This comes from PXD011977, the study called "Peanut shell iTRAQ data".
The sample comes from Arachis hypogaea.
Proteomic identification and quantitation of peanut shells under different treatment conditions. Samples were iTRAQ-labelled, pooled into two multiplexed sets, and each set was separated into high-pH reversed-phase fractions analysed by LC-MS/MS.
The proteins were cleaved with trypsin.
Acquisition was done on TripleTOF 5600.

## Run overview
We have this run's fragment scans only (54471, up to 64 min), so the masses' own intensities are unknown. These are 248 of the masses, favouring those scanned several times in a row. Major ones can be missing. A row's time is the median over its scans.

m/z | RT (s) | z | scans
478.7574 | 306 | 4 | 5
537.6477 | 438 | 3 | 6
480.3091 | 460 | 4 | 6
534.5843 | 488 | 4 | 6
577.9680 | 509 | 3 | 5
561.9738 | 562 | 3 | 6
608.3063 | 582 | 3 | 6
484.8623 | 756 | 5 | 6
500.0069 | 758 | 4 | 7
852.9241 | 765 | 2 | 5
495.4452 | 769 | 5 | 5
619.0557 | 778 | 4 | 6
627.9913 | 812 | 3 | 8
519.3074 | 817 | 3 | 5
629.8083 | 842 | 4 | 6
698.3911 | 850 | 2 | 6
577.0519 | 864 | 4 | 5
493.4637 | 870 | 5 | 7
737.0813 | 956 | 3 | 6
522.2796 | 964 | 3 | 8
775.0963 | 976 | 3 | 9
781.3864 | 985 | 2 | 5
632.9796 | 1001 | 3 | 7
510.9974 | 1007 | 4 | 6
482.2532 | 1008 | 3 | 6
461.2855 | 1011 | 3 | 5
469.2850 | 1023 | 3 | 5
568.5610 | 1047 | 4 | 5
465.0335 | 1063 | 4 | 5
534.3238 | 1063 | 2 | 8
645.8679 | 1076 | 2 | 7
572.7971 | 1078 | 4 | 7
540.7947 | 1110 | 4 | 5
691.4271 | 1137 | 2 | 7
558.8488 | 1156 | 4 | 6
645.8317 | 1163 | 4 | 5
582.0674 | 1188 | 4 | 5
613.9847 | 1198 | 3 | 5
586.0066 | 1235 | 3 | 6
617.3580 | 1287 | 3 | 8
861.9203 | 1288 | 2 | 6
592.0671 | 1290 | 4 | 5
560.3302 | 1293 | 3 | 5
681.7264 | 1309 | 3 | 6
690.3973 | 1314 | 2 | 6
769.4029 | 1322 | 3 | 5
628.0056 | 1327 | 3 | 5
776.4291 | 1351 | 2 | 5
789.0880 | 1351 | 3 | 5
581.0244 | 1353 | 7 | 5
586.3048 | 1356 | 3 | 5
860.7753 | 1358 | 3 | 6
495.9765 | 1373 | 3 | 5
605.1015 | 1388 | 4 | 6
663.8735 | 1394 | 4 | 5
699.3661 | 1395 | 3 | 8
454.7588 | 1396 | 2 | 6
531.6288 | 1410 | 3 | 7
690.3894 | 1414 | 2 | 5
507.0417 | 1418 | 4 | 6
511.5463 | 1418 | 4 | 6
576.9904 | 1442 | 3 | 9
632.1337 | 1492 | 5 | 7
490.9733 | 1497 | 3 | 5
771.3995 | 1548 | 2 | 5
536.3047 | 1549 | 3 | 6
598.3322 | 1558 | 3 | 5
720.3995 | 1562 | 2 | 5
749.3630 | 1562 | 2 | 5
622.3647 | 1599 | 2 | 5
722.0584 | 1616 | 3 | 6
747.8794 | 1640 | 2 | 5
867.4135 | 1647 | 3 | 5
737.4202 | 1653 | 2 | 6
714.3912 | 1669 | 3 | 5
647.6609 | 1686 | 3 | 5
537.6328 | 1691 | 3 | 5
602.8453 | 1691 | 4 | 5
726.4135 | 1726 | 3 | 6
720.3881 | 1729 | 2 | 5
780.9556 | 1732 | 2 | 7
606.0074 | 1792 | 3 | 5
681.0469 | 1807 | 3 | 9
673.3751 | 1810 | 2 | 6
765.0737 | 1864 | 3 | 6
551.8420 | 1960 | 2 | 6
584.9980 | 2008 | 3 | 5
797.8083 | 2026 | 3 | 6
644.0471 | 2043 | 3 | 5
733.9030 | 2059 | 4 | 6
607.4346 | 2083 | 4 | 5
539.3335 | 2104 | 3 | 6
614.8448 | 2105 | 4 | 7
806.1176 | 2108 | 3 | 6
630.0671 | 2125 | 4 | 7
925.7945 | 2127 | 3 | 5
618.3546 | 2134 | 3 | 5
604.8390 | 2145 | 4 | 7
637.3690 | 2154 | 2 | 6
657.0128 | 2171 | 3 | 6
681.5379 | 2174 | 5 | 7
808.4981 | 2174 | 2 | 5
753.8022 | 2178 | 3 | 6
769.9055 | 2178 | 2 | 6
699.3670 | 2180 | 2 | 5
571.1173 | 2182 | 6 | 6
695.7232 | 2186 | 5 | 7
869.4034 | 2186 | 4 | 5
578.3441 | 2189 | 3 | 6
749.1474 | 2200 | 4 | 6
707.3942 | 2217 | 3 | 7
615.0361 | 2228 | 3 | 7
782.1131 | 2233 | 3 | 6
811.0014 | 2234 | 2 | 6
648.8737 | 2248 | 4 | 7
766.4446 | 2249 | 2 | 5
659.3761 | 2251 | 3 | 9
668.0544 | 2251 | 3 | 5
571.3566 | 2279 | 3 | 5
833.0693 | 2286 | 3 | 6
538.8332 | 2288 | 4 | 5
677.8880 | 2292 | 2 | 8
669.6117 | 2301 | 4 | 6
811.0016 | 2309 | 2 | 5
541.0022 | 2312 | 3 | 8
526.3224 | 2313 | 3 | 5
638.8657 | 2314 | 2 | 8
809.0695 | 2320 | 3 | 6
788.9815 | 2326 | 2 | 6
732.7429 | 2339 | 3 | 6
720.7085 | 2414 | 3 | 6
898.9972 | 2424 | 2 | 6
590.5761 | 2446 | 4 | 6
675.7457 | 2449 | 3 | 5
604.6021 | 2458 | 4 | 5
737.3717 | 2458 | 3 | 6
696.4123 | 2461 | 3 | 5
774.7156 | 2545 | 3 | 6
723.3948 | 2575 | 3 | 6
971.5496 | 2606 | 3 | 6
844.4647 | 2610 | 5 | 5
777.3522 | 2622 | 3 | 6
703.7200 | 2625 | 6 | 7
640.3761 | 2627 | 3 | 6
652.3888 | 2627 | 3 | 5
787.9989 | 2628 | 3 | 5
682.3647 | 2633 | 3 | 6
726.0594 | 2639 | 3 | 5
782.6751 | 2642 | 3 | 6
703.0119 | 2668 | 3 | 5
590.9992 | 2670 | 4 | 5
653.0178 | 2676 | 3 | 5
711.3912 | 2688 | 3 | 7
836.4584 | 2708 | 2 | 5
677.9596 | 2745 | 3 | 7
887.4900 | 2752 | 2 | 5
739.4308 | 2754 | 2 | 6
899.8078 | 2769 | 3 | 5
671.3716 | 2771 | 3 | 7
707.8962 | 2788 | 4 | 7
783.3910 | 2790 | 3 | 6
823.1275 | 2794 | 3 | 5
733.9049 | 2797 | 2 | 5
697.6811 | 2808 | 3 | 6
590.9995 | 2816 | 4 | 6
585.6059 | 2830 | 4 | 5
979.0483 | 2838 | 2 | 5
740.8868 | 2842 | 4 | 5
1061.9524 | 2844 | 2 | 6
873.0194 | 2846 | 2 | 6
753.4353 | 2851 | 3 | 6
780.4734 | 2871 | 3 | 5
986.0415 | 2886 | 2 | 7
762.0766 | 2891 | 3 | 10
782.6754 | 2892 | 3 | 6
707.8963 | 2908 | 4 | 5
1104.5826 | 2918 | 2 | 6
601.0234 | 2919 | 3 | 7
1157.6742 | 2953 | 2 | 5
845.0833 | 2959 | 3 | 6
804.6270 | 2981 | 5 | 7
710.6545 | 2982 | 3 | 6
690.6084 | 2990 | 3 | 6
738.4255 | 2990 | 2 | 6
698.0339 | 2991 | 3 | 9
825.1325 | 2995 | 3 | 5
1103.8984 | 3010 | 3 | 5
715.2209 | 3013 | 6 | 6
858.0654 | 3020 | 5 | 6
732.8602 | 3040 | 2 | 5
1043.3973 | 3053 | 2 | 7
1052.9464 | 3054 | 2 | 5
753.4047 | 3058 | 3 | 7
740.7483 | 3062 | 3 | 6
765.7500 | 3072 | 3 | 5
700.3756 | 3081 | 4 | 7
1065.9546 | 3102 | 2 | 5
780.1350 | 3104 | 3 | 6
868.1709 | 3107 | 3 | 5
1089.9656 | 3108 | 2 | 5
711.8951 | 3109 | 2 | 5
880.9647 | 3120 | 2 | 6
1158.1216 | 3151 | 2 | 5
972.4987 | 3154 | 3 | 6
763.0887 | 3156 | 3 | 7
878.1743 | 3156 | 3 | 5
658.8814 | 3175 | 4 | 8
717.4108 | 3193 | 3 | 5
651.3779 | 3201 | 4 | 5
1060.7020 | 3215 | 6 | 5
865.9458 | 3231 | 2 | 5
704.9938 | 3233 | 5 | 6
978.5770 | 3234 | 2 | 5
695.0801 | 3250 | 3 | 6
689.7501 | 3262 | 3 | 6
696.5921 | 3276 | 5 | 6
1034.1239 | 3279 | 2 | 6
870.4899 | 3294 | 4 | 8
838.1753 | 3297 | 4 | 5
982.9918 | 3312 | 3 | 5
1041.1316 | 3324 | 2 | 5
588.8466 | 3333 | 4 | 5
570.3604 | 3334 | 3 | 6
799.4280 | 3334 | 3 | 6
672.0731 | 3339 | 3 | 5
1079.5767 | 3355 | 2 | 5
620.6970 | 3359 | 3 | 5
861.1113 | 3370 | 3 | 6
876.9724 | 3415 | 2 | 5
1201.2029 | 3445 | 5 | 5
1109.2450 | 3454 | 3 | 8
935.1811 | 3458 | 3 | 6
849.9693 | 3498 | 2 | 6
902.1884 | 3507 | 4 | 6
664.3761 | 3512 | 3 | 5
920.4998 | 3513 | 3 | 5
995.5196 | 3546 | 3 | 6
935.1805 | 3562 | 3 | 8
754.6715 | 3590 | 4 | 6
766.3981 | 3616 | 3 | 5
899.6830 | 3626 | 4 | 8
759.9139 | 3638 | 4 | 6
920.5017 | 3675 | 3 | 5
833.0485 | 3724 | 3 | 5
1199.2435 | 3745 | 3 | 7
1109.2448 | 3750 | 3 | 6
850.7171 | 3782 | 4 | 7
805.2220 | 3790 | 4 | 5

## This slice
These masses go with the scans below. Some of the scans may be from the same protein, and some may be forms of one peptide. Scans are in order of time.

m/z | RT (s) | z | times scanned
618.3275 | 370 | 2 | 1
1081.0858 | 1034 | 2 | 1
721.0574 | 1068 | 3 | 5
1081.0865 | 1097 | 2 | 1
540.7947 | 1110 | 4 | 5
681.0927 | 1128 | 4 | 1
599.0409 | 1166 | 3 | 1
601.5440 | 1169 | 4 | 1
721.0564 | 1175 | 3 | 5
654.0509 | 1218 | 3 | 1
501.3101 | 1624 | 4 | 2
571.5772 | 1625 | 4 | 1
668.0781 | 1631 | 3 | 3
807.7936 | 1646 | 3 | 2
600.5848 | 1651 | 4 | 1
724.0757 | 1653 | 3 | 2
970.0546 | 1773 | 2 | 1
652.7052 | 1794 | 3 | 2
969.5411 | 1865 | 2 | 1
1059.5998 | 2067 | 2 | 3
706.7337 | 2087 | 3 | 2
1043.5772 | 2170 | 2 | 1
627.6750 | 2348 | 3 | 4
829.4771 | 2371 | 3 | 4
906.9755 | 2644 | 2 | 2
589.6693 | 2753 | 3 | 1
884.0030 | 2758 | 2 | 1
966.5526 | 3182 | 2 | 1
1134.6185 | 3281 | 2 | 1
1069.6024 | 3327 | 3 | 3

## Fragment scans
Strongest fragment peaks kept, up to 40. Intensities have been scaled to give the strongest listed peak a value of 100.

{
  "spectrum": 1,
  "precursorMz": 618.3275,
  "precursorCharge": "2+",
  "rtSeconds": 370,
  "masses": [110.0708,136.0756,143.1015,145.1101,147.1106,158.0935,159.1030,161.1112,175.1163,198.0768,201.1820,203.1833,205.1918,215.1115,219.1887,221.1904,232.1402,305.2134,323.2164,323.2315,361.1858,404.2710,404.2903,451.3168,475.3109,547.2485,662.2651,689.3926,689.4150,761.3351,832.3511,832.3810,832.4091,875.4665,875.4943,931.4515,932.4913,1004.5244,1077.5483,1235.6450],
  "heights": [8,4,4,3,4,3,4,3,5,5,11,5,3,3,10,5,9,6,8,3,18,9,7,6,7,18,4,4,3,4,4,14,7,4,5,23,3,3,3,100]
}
Fragment ions:
y1-NH3 158.0935
y1 175.1163
y2-NH3 215.1115
y2 232.1402
tag ion 305.2134
y3 361.1858
b2 475.3109
y5 547.2485
y6 662.2651
b4 689.4150
y7 761.3351
y8 832.3810
b6 875.4665
b7 1004.5244
precursor 1235.6450
Peptide call: (+304.21)-VAVDADEGR
Certainty: confident

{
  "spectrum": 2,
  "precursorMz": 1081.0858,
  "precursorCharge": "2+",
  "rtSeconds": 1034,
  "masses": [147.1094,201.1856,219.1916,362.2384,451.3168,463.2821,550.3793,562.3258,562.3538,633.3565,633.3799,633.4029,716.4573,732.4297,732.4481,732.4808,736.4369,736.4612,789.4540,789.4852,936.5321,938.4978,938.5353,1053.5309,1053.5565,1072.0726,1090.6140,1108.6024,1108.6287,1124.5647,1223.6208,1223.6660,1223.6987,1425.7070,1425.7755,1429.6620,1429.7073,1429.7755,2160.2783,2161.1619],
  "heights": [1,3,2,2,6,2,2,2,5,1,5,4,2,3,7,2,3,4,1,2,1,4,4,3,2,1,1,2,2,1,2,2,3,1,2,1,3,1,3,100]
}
Fragment ions:
b1 362.2384
y1 451.3168
b2 463.2821
y2 550.3793
b3 562.3538
b4 633.3799
b5 732.4481
y4 736.4612
b6 789.4852
b7 936.5321
y6 938.4978
y7 1053.5309
precursor-H2O 2+ 1072.0726
b9-H2O 1090.6140
b9 1108.6287
y8 1124.5647
b10 1223.6660
b12 1425.7070
y11 1429.7073
precursor 2161.1619
Peptide call: (+304.21)-GTVAVGFTAN(+0.98)SDGEVK(+304.21)
Certainty: confident

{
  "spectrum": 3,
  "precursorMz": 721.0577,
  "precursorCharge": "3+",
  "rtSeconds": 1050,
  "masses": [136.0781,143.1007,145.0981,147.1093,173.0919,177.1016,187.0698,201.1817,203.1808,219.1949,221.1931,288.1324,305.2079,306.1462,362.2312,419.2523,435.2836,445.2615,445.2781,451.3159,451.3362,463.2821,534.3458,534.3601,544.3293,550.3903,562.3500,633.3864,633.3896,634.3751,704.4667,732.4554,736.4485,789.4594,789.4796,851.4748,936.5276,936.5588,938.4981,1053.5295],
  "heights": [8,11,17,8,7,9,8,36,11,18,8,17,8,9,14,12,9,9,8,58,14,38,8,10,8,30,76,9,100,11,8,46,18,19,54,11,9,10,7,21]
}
Same neutral mass as scan 2, at another charge and at about the same time. Recurring here: scan 2's b4, b5, b6, y1, y2, y4, y6 and y7.
Fragment ions:
int(TA-CO) 145.0981
int(TA) 173.0919
int(AN(+0.98)) 187.0698
int(GFT-H2O) 288.1324
int(GFT) 306.1462
b1 362.2312
a2 435.2836
b2-H2O 445.2781
y1 451.3159
b2 463.2821
a3 534.3601
b3-H2O 544.3293
y2 550.3903
b3 562.3500
b4 633.3864
b5 732.4554
y4 736.4485
b6 789.4796
y5 851.4748
b7 936.5588
y6 938.4981
y7 1053.5295
Peptide call: (+304.21)-GTVAVGFTAN(+0.98)SDGEVK(+304.21)
Certainty: probable

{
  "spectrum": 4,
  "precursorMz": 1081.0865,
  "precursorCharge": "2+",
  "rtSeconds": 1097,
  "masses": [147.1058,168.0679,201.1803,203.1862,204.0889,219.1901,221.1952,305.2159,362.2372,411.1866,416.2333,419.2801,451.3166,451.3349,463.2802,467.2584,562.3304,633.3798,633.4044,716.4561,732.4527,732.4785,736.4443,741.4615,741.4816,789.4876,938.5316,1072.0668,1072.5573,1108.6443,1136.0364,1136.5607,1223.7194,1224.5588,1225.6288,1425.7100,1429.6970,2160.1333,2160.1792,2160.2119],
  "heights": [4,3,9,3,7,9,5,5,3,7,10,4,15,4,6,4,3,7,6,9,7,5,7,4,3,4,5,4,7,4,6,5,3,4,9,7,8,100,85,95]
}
Same precursor as scan 2. Recurring here: that scan's b4, b5, b6, b9, b12, y1, y4 and y11.
Fragment ions:
b1 362.2372
y1 451.3166
b2 463.2802
b4 633.3798
b5 732.4527
y4 736.4443
b6 789.4876
precursor-H2O 2+ 1072.0668
precursor-NH3 2+ 1072.5573
b9 1108.6443
y9 1225.6288
b12 1425.7100
y11 1429.6970
Peptide call: (+304.21)-GTVAVGFTAN(+0.98)SDGEVK(+304.21)
Certainty: probable

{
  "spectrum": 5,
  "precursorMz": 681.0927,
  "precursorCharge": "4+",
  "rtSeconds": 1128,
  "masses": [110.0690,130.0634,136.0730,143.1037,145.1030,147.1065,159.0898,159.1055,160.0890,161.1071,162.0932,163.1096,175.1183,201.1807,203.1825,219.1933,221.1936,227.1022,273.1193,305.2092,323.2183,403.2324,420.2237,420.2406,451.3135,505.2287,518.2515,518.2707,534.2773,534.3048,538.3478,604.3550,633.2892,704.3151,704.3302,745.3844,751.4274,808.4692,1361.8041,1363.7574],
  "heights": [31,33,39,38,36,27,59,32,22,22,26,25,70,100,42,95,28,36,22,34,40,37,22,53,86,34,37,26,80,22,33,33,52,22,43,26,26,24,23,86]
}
Fragment ions:
W immonium 159.0898
y1 175.1183
y2-NH3 273.1193
y3 403.2324
b1 420.2406
y4 518.2515
b2 534.2773
y5 633.2892
y6 704.3151
b4 745.3844
b6 1363.7574
Peptide call: (+304.21)-DNPNWK(+304.21)PENWQAN(+0.98)DIDR
Certainty: confident

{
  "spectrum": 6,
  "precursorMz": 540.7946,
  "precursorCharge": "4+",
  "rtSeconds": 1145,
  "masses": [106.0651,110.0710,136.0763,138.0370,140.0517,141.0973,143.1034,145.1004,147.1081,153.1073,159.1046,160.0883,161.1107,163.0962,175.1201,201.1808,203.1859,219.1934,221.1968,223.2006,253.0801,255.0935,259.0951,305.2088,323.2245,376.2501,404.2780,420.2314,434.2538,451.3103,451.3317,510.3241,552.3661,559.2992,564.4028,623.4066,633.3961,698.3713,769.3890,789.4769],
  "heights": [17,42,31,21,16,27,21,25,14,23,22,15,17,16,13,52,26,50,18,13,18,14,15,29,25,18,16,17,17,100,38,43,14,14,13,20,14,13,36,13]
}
Compared with scan 3, the neutral mass is about 1.00 Da lighter. Recurring here: scan 3's b4, b6 and y1.
Fragment ions:
y1 451.3103
b4 633.3961
b6 789.4769
Peptide call: (+304.21)-GTVAVGFTANSDGEVK(+304.21)
Certainty: possible

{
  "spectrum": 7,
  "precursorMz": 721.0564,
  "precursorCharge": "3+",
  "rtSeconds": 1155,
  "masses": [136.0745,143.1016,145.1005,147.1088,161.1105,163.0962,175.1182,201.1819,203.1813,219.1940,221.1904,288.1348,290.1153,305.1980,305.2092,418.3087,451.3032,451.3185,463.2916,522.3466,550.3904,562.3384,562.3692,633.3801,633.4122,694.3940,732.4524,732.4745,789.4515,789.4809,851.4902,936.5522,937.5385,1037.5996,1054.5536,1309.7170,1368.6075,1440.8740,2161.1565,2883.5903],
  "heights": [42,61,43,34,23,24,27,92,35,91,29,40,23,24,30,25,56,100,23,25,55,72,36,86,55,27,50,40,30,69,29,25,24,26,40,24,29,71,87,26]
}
Same precursor as scan 3, but 2 min later. Shared peaks include that scan's b2, b4, b5, b6, b7, y1, y2 and y5.
Fragment ions:
y1 451.3185
b2 463.2916
y2 550.3904
b4 633.3801
b5 732.4524
b6 789.4809
y5 851.4902
b7 936.5522
b8 1037.5996
Peptide call: (+304.21)-GTVAVGFTAN(+0.98)SDGEVK(+304.21)
Certainty: possible
Other possibilities: (+304.21)-GTVAVGFTANSDGEVK(+304.21) at M+1 (unlikely)
A deamidated peptide is hard to tell from a heavier isotope of the unmodified one.

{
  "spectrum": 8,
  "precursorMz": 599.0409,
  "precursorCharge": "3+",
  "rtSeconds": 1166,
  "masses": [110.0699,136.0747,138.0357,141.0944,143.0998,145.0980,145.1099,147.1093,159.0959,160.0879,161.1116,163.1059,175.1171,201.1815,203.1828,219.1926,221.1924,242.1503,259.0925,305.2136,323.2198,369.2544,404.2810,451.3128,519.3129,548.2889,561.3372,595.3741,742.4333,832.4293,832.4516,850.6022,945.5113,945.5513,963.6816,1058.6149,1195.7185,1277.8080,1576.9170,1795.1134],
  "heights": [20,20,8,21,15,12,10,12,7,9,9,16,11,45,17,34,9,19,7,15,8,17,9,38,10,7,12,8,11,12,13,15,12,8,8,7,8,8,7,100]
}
Fragment ions:
y1 175.1171
tag ion 305.2136
b1 2+ 369.2544
y7 832.4293
b2 850.6022
y8 945.5113
b3 963.6816
y9 1058.6149
b6 1277.8080
precursor 1795.1134
Peptide call: (+304.21)-K(+304.21)LIEANPVFR
Certainty: probable

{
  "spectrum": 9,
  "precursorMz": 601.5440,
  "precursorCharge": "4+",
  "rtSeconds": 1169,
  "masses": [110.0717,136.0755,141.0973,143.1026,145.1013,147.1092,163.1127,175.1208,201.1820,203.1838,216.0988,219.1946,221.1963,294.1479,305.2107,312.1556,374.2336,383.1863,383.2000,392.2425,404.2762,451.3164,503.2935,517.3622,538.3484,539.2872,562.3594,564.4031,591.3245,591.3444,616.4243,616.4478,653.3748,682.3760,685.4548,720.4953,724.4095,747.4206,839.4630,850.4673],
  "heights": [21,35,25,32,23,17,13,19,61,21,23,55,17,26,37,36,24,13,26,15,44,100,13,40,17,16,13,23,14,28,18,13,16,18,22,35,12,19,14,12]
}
Fragment ions: nothing assigned
Peptide call: unidentified

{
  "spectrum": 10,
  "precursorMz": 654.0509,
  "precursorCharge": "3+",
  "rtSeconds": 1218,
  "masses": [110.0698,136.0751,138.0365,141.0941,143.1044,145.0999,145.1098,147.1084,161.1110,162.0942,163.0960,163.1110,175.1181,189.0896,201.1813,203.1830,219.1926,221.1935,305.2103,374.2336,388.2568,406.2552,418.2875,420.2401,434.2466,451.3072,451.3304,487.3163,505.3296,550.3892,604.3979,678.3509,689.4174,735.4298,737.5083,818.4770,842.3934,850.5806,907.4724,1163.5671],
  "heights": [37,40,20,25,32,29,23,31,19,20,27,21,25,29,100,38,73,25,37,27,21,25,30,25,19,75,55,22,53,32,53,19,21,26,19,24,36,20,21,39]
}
Fragment ions:
tag ion 305.2103
b1 406.2552
b2-H2O 487.3163
b2 505.3296
y2 550.3892
b3 604.3979
b4 735.4298
b5-H2O 818.4770
Peptide call: (+304.21)-TVVMTLSQGSTVK(+304.21) at M+1
Certainty: possible
Other possibilities: (+304.21)-TVVMTLSQ(+0.98)GSTVK(+304.21) (unlikely)
A deamidated peptide is hard to tell from a heavier isotope of the unmodified one.

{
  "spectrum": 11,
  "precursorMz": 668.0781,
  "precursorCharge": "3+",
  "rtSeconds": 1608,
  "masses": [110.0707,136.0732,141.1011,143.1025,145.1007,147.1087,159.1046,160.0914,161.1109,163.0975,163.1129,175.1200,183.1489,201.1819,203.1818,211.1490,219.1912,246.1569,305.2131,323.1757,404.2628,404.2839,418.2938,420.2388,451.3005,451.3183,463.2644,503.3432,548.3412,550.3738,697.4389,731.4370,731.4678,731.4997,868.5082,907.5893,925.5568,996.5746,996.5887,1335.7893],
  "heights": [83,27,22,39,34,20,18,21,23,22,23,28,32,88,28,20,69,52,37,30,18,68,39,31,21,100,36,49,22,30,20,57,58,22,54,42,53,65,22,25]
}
Fragment ions:
H immonium 110.0707
tag ion 305.2131
b1 404.2839
y1 451.3183
b2 503.3432
b4 731.4678
b5 868.5082
y5 907.5893
b6 925.5568
b7 996.5746
Peptide call: (+304.21)-VVIDHGAVPIFVK(+304.21)
Certainty: confident

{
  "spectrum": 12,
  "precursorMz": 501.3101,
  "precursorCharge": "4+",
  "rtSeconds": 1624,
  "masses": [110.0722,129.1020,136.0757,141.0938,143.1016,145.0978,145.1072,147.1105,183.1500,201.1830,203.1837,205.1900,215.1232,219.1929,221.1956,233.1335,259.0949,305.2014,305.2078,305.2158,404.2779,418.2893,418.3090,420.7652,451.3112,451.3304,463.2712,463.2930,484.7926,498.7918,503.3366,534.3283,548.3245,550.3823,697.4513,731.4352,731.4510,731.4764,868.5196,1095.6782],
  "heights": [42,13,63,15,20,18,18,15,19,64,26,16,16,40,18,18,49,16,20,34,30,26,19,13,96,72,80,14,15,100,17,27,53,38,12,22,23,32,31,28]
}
The same neutral mass as scan 11, in a different charge state and at about the same time. Shared peaks include scan 11's b1, b4, b5 and y1.
Fragment ions:
H immonium 110.0722
b1 404.2779
y1 451.3112
b6 2+ 463.2712
b7 2+ 498.7918
b8 2+ 548.3245
y2 550.3823
y3 697.4513
b4 731.4510
b5 868.5196
Peptide call: (+304.21)-VVIDHGAVPIFVK(+304.21)
Certainty: confident

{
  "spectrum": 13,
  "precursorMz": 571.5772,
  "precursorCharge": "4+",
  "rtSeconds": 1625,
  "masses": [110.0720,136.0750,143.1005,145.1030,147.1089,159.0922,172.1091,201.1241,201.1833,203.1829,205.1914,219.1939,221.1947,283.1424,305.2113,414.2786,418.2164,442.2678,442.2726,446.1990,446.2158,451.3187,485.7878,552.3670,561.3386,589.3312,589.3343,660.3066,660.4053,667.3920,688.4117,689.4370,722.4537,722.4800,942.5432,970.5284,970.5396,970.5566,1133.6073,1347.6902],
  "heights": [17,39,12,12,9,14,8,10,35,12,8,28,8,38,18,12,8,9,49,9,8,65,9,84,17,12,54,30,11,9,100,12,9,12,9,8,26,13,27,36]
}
Fragment ions:
H immonium 110.0720
Y immonium 136.0750
int(PGQ) 283.1424
tag ion 305.2113
a1 414.2786
b1 442.2726
y1 451.3187
y2 552.3670
a2 561.3386
b2 589.3343
a3 660.4053
b3 688.4117
y4 722.4800
a6 942.5432
b6 970.5396
b7 1133.6073
b9 1347.6902
Peptide call: (+304.21)-HFVPGQYVDITGITK(+304.21)
Certainty: confident

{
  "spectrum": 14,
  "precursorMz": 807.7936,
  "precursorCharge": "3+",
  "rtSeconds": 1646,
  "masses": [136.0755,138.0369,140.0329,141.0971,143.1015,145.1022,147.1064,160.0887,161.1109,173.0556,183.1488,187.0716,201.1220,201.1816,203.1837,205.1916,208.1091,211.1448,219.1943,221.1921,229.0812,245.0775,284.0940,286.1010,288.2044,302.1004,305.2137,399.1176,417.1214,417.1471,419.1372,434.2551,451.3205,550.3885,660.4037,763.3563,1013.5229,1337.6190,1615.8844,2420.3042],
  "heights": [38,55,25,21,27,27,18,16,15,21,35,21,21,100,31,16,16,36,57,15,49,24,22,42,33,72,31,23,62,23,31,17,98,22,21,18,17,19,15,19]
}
Fragment ions:
Y immonium 136.0755
tag ion 305.2137
b1 434.2551
y1 451.3205
Peptide call: (+304.21)-EVDDADK(+304.21)LYEAIK(+304.21)
Certainty: possible

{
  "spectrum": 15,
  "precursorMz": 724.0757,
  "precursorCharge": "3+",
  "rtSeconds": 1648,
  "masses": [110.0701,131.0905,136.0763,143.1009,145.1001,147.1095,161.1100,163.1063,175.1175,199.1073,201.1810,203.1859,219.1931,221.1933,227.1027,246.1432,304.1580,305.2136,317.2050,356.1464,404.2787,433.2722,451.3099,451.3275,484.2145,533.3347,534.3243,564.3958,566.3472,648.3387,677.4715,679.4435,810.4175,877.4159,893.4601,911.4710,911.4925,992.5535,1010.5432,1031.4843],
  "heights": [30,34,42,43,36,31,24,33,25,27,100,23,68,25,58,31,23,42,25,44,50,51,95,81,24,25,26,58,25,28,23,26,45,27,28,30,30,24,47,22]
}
Fragment ions:
b1 433.2722
y1 451.3099
b2 534.3243
y2 564.3958
y3 677.4715
b4 810.4175
b5-H2O 893.4601
b5 911.4710
b6-H2O 992.5535
b6 1010.5432
Peptide call: (+304.21)-QTFETVPEEQLLK(+304.21)
Certainty: confident

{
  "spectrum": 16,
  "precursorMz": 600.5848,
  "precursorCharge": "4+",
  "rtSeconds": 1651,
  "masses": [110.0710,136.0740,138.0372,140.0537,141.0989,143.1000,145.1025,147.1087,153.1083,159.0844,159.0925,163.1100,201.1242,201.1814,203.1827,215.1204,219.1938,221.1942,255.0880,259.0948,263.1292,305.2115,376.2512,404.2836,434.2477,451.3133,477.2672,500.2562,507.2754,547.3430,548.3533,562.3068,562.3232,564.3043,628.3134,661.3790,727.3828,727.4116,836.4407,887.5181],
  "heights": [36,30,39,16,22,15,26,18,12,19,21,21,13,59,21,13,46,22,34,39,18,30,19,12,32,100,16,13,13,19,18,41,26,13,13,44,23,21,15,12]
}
Fragment ions:
H immonium 110.0710
Y immonium 136.0740
tag ion 305.2115
y1 451.3133
b2 477.2672
b3 564.3043
Peptide call: (+304.21)-GDSLNASYYHIVNPLK(+304.21)
Certainty: possible
Probable co-eluting peptide: (+304.21)-AADVVTTIVQNNPR/3 at m/z 601.34, with y4 500.2562, y5 628.3134, b4 661.3790, y6 727.3828

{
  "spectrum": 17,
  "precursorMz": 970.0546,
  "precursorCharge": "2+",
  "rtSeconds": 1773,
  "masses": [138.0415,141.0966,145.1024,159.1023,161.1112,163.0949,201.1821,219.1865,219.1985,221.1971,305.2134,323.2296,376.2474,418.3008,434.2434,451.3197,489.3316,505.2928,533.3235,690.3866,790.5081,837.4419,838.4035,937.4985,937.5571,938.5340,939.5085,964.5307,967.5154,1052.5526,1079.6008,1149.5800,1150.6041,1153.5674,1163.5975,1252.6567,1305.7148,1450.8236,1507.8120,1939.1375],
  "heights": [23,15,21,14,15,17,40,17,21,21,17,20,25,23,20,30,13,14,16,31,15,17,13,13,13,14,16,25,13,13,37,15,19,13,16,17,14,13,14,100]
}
Fragment ions:
tag ion 305.2134
b1 376.2474
b2 489.3316
b5 790.5081
y9 937.4985
y10 1052.5526
y11 1149.5800
b11 1450.8236
Peptide call: (+304.21)-AITLSPN(+0.98)ATLYAVGSR
Certainty: possible
Other possibilities: (+304.21)-AITLSPNATLYAVGSR at M+1 (unlikely)
A deamidated peptide is hard to tell from a heavier isotope of the unmodified one.

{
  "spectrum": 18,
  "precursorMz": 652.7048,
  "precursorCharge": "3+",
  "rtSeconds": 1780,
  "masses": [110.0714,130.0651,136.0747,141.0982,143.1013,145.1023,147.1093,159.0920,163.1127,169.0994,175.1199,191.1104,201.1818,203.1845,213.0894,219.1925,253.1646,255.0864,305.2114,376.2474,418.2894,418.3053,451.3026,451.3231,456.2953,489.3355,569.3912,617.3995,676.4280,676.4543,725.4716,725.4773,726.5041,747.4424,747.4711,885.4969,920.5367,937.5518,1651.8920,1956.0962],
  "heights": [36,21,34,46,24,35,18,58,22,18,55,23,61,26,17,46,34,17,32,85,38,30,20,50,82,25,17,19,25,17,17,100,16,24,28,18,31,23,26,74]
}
Fragment ions:
W immonium 159.0920
y1 175.1199
tag ion 305.2114
b1 376.2474
y4 456.2953
b2 489.3355
b3 617.3995
y6 725.4773
y8-NH3 920.5367
y8 937.5518
b12-NH3 1651.8920
precursor 1956.0962
Peptide call: (+304.21)-ALQSWEPDLRPALR
Certainty: confident

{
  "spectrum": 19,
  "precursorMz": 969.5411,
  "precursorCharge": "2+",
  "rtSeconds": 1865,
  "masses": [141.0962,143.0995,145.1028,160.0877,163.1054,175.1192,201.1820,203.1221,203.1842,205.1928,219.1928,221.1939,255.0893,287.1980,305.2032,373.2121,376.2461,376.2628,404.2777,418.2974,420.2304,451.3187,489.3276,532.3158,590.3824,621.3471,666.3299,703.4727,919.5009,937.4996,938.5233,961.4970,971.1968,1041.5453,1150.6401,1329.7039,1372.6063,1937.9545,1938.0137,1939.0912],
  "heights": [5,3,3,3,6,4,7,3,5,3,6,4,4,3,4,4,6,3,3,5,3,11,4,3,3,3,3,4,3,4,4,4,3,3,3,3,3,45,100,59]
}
Fragment ions:
y1 175.1192
b1 376.2461
b2 489.3276
b3 590.3824
b4 703.4727
y9-H2O 919.5009
y9 937.4996
Peptide call: (+304.21)-AITLSPNATLYAVGSR
Certainty: probable

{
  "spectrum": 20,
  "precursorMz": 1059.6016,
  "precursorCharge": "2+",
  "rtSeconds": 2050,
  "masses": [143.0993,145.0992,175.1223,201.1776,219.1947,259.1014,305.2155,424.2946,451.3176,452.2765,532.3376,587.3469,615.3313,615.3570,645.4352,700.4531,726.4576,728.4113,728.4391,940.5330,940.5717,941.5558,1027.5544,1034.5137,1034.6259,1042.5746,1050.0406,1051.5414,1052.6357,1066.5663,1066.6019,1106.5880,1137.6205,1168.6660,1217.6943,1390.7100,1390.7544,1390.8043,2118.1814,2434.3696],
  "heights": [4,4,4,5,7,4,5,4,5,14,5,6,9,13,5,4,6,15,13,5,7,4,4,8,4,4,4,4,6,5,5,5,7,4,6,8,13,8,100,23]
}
Fragment ions:
a1 424.2946
y1 451.3176
b1 452.2765
a2 587.3469
y3 726.4576
b3 728.4391
y6 1066.5663
y7 1137.6205
y10 1390.7544
precursor 2118.1814
Peptide call: (+304.21)-FYLPGVAPQDFQK(+304.21)
Certainty: confident

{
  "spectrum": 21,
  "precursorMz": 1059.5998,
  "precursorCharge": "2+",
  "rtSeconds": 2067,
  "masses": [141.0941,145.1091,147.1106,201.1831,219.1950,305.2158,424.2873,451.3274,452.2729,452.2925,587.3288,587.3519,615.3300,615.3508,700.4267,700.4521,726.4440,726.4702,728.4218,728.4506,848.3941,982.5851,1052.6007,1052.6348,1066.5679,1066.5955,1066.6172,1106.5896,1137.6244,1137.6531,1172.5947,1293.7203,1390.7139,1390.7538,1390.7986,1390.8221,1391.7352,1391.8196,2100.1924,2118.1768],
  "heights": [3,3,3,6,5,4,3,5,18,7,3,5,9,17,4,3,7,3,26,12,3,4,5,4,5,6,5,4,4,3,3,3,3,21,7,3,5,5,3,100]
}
Same precursor as scan 20 and at about the same time. The peaks in common include scan 20's b1, b3, y3, y7 and y10.
Fragment ions:
a1 424.2873
b1 452.2729
a2 587.3519
b2 615.3508
a3 700.4267
y3 726.4440
b3 728.4218
b7 1052.6007
y6 1066.5955
y7 1137.6244
y9 1293.7203
y10 1390.7538
precursor 2118.1768
Peptide call: (+304.21)-FYLPGVAPQDFQK(+304.21)
Certainty: confident

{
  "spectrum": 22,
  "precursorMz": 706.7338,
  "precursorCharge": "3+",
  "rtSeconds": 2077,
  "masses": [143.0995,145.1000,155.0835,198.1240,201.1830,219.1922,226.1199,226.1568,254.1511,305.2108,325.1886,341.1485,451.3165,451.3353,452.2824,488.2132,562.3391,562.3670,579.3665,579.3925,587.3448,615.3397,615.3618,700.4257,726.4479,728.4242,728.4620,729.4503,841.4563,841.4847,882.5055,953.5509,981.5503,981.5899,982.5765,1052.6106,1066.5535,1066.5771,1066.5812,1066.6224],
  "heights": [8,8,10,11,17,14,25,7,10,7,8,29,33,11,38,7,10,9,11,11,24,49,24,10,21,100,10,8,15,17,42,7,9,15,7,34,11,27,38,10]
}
Same neutral mass as scan 21, at another charge and at about the same time. The peaks in common include that scan's b1, b2, b3, b7, y3 and y6.
Fragment ions:
int(PG) 155.0835
int(PQ-CO) 198.1240
int(PQ) 226.1199
int(PGV) 254.1511
tag ion 305.2108
int(PGVA) 325.1886
int(PQD) 341.1485
y1 451.3165
b1 452.2824
int(PQDF) 488.2132
y2-NH3 562.3391
y2 579.3665
a2 587.3448
b2 615.3397
a3 700.4257
y3 726.4479
b3 728.4242
y4 841.4847
b5 882.5055
b6 981.5899
b7 1052.6106
y6 1066.5812
Peptide call: (+304.21)-FYLPGVAPQDFQK(+304.21)
Certainty: confident

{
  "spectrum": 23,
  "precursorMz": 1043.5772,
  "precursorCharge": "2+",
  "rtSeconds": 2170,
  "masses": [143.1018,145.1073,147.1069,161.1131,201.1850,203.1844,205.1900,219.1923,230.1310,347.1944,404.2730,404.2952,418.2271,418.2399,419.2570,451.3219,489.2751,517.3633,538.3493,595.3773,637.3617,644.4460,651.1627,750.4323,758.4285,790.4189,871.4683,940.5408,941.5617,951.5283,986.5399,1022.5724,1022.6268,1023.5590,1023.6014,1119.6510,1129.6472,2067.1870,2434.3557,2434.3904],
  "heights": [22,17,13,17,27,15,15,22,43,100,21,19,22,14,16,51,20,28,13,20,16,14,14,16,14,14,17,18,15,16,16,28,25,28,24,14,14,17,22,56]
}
Fragment ions:
y1 451.3219
b3 637.3617
b4 750.4323
y5 871.4683
Peptide call: (+304.21)-FNALTGPIPSDFAK(+304.21)
Certainty: probable

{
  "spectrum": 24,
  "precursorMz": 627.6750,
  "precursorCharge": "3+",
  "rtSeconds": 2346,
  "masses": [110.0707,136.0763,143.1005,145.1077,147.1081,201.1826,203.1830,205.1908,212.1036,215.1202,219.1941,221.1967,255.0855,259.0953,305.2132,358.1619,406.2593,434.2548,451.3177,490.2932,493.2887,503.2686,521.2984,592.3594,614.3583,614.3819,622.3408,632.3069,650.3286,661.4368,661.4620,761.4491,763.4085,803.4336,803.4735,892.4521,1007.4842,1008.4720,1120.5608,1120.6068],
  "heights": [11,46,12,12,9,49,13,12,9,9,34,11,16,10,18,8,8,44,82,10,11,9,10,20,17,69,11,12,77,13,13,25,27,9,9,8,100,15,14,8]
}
Fragment ions:
Y immonium 136.0763
tag ion 305.2132
int(IED) 358.1619
a1 406.2593
b1 434.2548
y1 451.3177
a2 493.2887
y2 614.3819
a3 622.3408
b3 650.3286
y3 761.4491
b4 763.4085
b5 892.4521
b6 1007.4842
b7 1120.5608
Peptide call: (+304.21)-ESEIEDLFYK(+304.21)
Certainty: confident

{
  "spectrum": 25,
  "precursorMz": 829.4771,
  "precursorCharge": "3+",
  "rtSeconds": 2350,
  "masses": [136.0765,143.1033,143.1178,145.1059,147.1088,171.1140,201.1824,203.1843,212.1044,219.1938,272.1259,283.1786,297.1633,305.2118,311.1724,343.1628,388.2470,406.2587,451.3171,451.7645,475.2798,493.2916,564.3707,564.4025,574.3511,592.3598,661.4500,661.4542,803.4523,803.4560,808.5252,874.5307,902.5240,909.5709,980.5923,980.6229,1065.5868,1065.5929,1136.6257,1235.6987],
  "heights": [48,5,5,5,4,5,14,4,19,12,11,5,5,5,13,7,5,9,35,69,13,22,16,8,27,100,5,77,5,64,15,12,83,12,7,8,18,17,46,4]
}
Fragment ions:
Y immonium 136.0765
int(AV-CO) 143.1178
int(AV) 171.1140
int(PN) 212.1044
int(VGD) 272.1259
tag ion 305.2118
int(VPN) 311.1724
int(AVGD) 343.1628
b1 406.2587
y1 451.3171
b2-H2O 475.2798
b2 493.2916
a3 564.3707
y2 564.4025
b3-H2O 574.3511
b3 592.3598
y3 661.4542
b5 803.4560
y4 808.5252
a6 874.5307
b6 902.5240
y5 909.5709
b7 1065.5868
b8 1136.6257
b9 1235.6987
Peptide call: (+304.21)-TSVPNVYAVGDVATFPLK(+304.21)
Certainty: confident

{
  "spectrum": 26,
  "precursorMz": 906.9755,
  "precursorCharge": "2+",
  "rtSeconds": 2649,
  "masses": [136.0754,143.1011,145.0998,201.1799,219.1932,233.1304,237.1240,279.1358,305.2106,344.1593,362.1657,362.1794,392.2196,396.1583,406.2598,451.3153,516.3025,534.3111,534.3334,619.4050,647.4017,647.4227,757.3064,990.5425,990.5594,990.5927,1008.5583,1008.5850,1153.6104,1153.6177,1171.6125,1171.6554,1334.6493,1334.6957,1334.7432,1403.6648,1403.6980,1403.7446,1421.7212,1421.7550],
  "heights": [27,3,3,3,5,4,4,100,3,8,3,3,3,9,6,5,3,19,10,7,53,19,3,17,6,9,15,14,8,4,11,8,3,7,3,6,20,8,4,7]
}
Fragment ions:
Y immonium 136.0754
y2 279.1358
tag ion 305.2106
y3 392.2196
b1 406.2598
b2-H2O 516.3025
b2 534.3111
a3 619.4050
b3 647.4017
b6-H2O 990.5594
b6 1008.5583
b7-H2O 1153.6177
b7 1171.6125
b8 1334.6957
b9-H2O 1403.6980
b9 1421.7212
Peptide call: (+304.21)-TQLPYTYYSLPY
Certainty: confident

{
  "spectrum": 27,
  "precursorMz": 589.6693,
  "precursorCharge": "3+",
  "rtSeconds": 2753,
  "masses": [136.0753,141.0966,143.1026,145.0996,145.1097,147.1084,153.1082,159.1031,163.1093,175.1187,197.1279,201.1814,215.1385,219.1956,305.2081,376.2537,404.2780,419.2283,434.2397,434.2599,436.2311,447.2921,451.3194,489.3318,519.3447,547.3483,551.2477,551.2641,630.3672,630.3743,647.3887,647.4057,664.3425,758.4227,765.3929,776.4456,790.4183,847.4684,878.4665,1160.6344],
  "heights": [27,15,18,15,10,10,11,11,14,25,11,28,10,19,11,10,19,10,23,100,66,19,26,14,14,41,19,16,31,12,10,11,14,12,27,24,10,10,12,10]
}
Fragment ions:
y1 175.1187
int(IT-H2O) 197.1279
int(IT) 215.1385
b1 434.2599
y3 436.2311
a2 519.3447
b2 547.3483
y4 551.2641
b3-H2O 630.3743
y5 664.3425
b4-H2O 758.4227
y6 765.3929
b4 776.4456
y7 878.4665
Peptide call: (+304.21)-EITQLLTLDNFR
Certainty: confident

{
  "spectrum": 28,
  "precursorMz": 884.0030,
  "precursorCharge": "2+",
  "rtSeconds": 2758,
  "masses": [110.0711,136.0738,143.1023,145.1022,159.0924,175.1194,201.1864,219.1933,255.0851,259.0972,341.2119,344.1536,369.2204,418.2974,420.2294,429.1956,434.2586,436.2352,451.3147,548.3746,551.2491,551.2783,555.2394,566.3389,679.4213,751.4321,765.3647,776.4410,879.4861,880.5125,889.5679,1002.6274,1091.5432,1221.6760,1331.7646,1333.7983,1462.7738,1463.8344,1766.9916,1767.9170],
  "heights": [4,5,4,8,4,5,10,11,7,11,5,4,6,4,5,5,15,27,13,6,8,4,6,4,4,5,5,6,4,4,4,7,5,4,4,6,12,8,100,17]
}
The same neutral mass as scan 27, in a different charge state and at about the same time. The peaks in common include scan 27's b1, b4, y1 and y3.
Fragment ions:
y1 175.1194
b1 434.2586
y3 436.2352
y4 551.2491
b4 776.4410
b6 1002.6274
b9 1331.7646
precursor 1766.9916
Peptide call: (+304.21)-EITQLLTLDNFR
Certainty: confident

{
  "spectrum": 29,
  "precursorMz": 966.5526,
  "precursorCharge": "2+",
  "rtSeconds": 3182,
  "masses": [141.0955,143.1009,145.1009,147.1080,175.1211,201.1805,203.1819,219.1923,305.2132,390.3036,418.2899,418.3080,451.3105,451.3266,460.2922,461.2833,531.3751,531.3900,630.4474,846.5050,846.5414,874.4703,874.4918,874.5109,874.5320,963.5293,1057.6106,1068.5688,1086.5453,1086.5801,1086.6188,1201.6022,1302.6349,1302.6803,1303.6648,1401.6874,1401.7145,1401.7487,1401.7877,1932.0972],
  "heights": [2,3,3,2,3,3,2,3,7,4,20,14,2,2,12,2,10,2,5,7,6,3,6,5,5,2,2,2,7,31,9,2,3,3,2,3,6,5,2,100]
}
Fragment ions:
y1 175.1211
tag ion 305.2132
a1 390.3036
b1 418.2899
y4 460.2922
b2 531.3751
b3 630.4474
y8 874.4918
y10-H2O 1068.5688
y10 1086.5801
y11 1201.6022
y12 1302.6349
y13 1401.7145
precursor 1932.0972
Peptide call: (+304.21)-IIVTDPDSVLN(+0.98)ALTR
Certainty: confident

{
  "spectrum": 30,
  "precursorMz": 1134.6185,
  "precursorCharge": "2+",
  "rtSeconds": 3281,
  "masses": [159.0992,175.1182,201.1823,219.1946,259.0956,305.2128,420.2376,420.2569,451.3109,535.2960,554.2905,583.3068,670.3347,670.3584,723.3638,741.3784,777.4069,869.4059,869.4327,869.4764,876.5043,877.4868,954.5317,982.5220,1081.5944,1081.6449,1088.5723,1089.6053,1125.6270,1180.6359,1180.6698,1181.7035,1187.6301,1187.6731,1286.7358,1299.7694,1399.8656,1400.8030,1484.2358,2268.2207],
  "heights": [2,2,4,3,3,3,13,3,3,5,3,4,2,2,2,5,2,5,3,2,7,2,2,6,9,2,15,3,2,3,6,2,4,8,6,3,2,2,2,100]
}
Fragment ions:
y1 175.1182
tag ion 305.2128
b1 420.2376
y4 535.2960
b2 583.3068
b3 670.3347
b4-H2O 723.3638
b4 741.3784
b5 869.4327
y7 876.5043
b6 982.5220
b7 1081.5944
y9 1088.5723
precursor-H2O 2+ 1125.6270
b8 1180.6359
y10 1187.6301
y11 1286.7358
precursor 2268.2207
Peptide call: (+304.21)-DYSAQLVVPDVLEFVNR
Certainty: confident

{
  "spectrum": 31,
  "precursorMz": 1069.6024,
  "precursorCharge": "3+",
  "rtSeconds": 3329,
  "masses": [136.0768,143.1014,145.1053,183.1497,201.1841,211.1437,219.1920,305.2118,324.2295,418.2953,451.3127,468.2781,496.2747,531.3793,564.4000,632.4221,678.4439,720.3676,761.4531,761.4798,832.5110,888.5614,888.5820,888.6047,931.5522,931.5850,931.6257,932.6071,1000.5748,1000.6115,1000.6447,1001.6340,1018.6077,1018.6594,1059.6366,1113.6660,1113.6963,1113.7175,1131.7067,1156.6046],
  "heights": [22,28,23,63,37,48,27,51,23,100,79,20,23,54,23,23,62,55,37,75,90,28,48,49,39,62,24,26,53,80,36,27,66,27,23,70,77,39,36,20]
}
Fragment ions:
Y immonium 136.0768
int(IP-CO) 183.1497
int(IP) 211.1437
tag ion 305.2118
int(IPI) 324.2295
b1 418.2953
y1 451.3127
int(PIIGD) 496.2747
b2 531.3793
y2 564.4000
b3 632.4221
y3 678.4439
b4 761.4798
b5 832.5110
y5 888.5820
b6 931.5850
b7-H2O 1000.6115
b7 1018.6077
y7 1059.6366
b8-H2O 1113.6963
b8 1131.7067
Peptide call: (+304.21)-LLTEAVSIPIIGDADN(+0.98)GYGNPINLK(+304.21)
Certainty: possible
Other possibilities: (+304.21)-LLTEAVSIPIIGDADNGYGNPINLK(+304.21) at M+1 (possible)
A deamidated peptide is hard to tell from a heavier isotope of the unmodified one.

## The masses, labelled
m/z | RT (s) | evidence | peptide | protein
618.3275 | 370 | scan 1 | (+304.21)-VAVDADEGR | Importin subunit alpha (A0A444WPU7)
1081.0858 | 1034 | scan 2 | (+304.21)-GTVAVGFTAN(+0.98)SDGEVK(+304.21) | monodehydroascorbate reductase (NADH) (A0A445E7N6)
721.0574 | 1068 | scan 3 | (+304.21)-GTVAVGFTAN(+0.98)SDGEVK(+304.21) | monodehydroascorbate reductase (NADH) (A0A445E7N6)
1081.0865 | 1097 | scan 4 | (+304.21)-GTVAVGFTAN(+0.98)SDGEVK(+304.21) | monodehydroascorbate reductase (NADH) (A0A445E7N6)
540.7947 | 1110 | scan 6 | (+304.21)-GTVAVGFTANSDGEVK(+304.21) (uncertain) | monodehydroascorbate reductase (NADH) (A0A445E7N6), if the peptide is right
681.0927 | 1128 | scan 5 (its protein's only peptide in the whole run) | (+304.21)-DNPNWK(+304.21)PENWQAN(+0.98)DIDR | Arf-GAP domain-containing protein (A0A444YMM3) (rests on one peptide)
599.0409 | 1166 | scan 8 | (+304.21)-K(+304.21)LIEANPVFR | CTLH domain-containing protein (A0A445EMG6)
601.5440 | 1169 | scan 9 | not assigned | -
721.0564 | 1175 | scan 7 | (+304.21)-GTVAVGFTAN(+0.98)SDGEVK(+304.21) (uncertain) | monodehydroascorbate reductase (NADH) (A0A445E7N6)
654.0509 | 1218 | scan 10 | (+304.21)-TVVMTLSQGSTVK(+304.21) at M+1 (uncertain) | CTLH domain-containing protein (A0A445EMG6), if the peptide is right
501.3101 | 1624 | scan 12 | (+304.21)-VVIDHGAVPIFVK(+304.21) | Importin subunit alpha (A0A444WPU7)
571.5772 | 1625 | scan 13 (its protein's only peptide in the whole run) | (+304.21)-HFVPGQYVDITGITK(+304.21) | Large ribosomal subunit protein uL3m (A0A445C2R6) (rests on one peptide)
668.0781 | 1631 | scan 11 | (+304.21)-VVIDHGAVPIFVK(+304.21) | Importin subunit alpha (A0A444WPU7)
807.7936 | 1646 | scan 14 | (+304.21)-EVDDADK(+304.21)LYEAIK(+304.21) (uncertain) | monodehydroascorbate reductase (NADH) (A0A445E7N6), if the peptide is right
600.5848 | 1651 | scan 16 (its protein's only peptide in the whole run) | (+304.21)-GDSLNASYYHIVNPLK(+304.21) (uncertain) | Mitochondrial outer membrane protein porin (A0A445B3G3), if the peptide is right (rests on one peptide)
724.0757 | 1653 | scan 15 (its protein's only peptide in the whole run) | (+304.21)-QTFETVPEEQLLK(+304.21) | GRAM domain-containing protein (A0A445BTK8) (rests on one peptide)
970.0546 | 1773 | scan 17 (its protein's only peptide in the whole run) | (+304.21)-AITLSPN(+0.98)ATLYAVGSR (only a guess) | Uncharacterized protein (A0A444YWX9), if the peptide is right (rests on one peptide)
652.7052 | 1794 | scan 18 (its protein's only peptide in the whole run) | (+304.21)-ALQSWEPDLRPALR | V-type proton ATPase subunit S1/VOA1 transmembrane domain-containing protein (A0A445A7D3) (rests on one peptide)
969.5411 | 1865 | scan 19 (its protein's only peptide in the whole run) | (+304.21)-AITLSPNATLYAVGSR | Uncharacterized protein (A0A444YWX9) (rests on one peptide)
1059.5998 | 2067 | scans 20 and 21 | (+304.21)-FYLPGVAPQDFQK(+304.21) | Transmembrane 9 superfamily member (A0A444X5Y2)
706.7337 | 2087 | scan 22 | (+304.21)-FYLPGVAPQDFQK(+304.21) | Transmembrane 9 superfamily member (A0A444X5Y2)
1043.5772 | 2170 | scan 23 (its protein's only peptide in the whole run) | (+304.21)-FNALTGPIPSDFAK(+304.21) | Protein kinase domain-containing protein (A0A445C673) (rests on one peptide)
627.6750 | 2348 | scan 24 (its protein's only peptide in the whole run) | (+304.21)-ESEIEDLFYK(+304.21) | RRM domain-containing protein (A0A444X486) (rests on one peptide)
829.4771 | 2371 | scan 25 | (+304.21)-TSVPNVYAVGDVATFPLK(+304.21) | monodehydroascorbate reductase (NADH) (A0A445E7N6)
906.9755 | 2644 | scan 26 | (+304.21)-TQLPYTYYSLPY | Transmembrane 9 superfamily member (A0A444X5Y2)
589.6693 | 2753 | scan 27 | (+304.21)-EITQLLTLDNFR | CTLH domain-containing protein (A0A445EMG6)
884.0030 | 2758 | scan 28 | (+304.21)-EITQLLTLDNFR | CTLH domain-containing protein (A0A445EMG6)
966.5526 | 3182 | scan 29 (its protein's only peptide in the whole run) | (+304.21)-IIVTDPDSVLN(+0.98)ALTR | S1 motif domain-containing protein (A0A445B891) (rests on one peptide)
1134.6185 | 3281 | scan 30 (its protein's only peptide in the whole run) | (+304.21)-DYSAQLVVPDVLEFVNR | Aminotransferase class V domain-containing protein (A0A445BLB7) (rests on one peptide)
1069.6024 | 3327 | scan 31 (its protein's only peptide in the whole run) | (+304.21)-LLTEAVSIPIIGDADN(+0.98)GYGNPINLK(+304.21) (uncertain) | Uncharacterized protein (A0A445D9V5) (rests on one peptide)

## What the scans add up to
- Scans 1, 11 and 12: 2 peptides of Importin subunit alpha (Ahy_Scaffold6g108188, A0A444WPU7). These scans cover residues 18-26 and 161-173 of its 583 residues.
- Scans 2, 3, 4, 7 and 25: 2 peptides of monodehydroascorbate reductase (NADH) (Ahy_A02g005596, A0A445E7N6). These scans cover residues 224-239 and 286-303 of its 433 residues. Scans 6 and 14 may belong here too.
- Scans 8, 27 and 28: 2 peptides of CTLH domain-containing protein (Ahy_A01g001235, A0A445EMG6). These scans cover residues 114-125 and 149-158 of its 1135 residues. Scan 10 may belong here too.
- Scans 20, 21, 22 and 26: 2 peptides of Transmembrane 9 superfamily member (Ahy_B10g104621, A0A444X5Y2). These scans cover residues 26-38 and 54-65 of its 639 residues.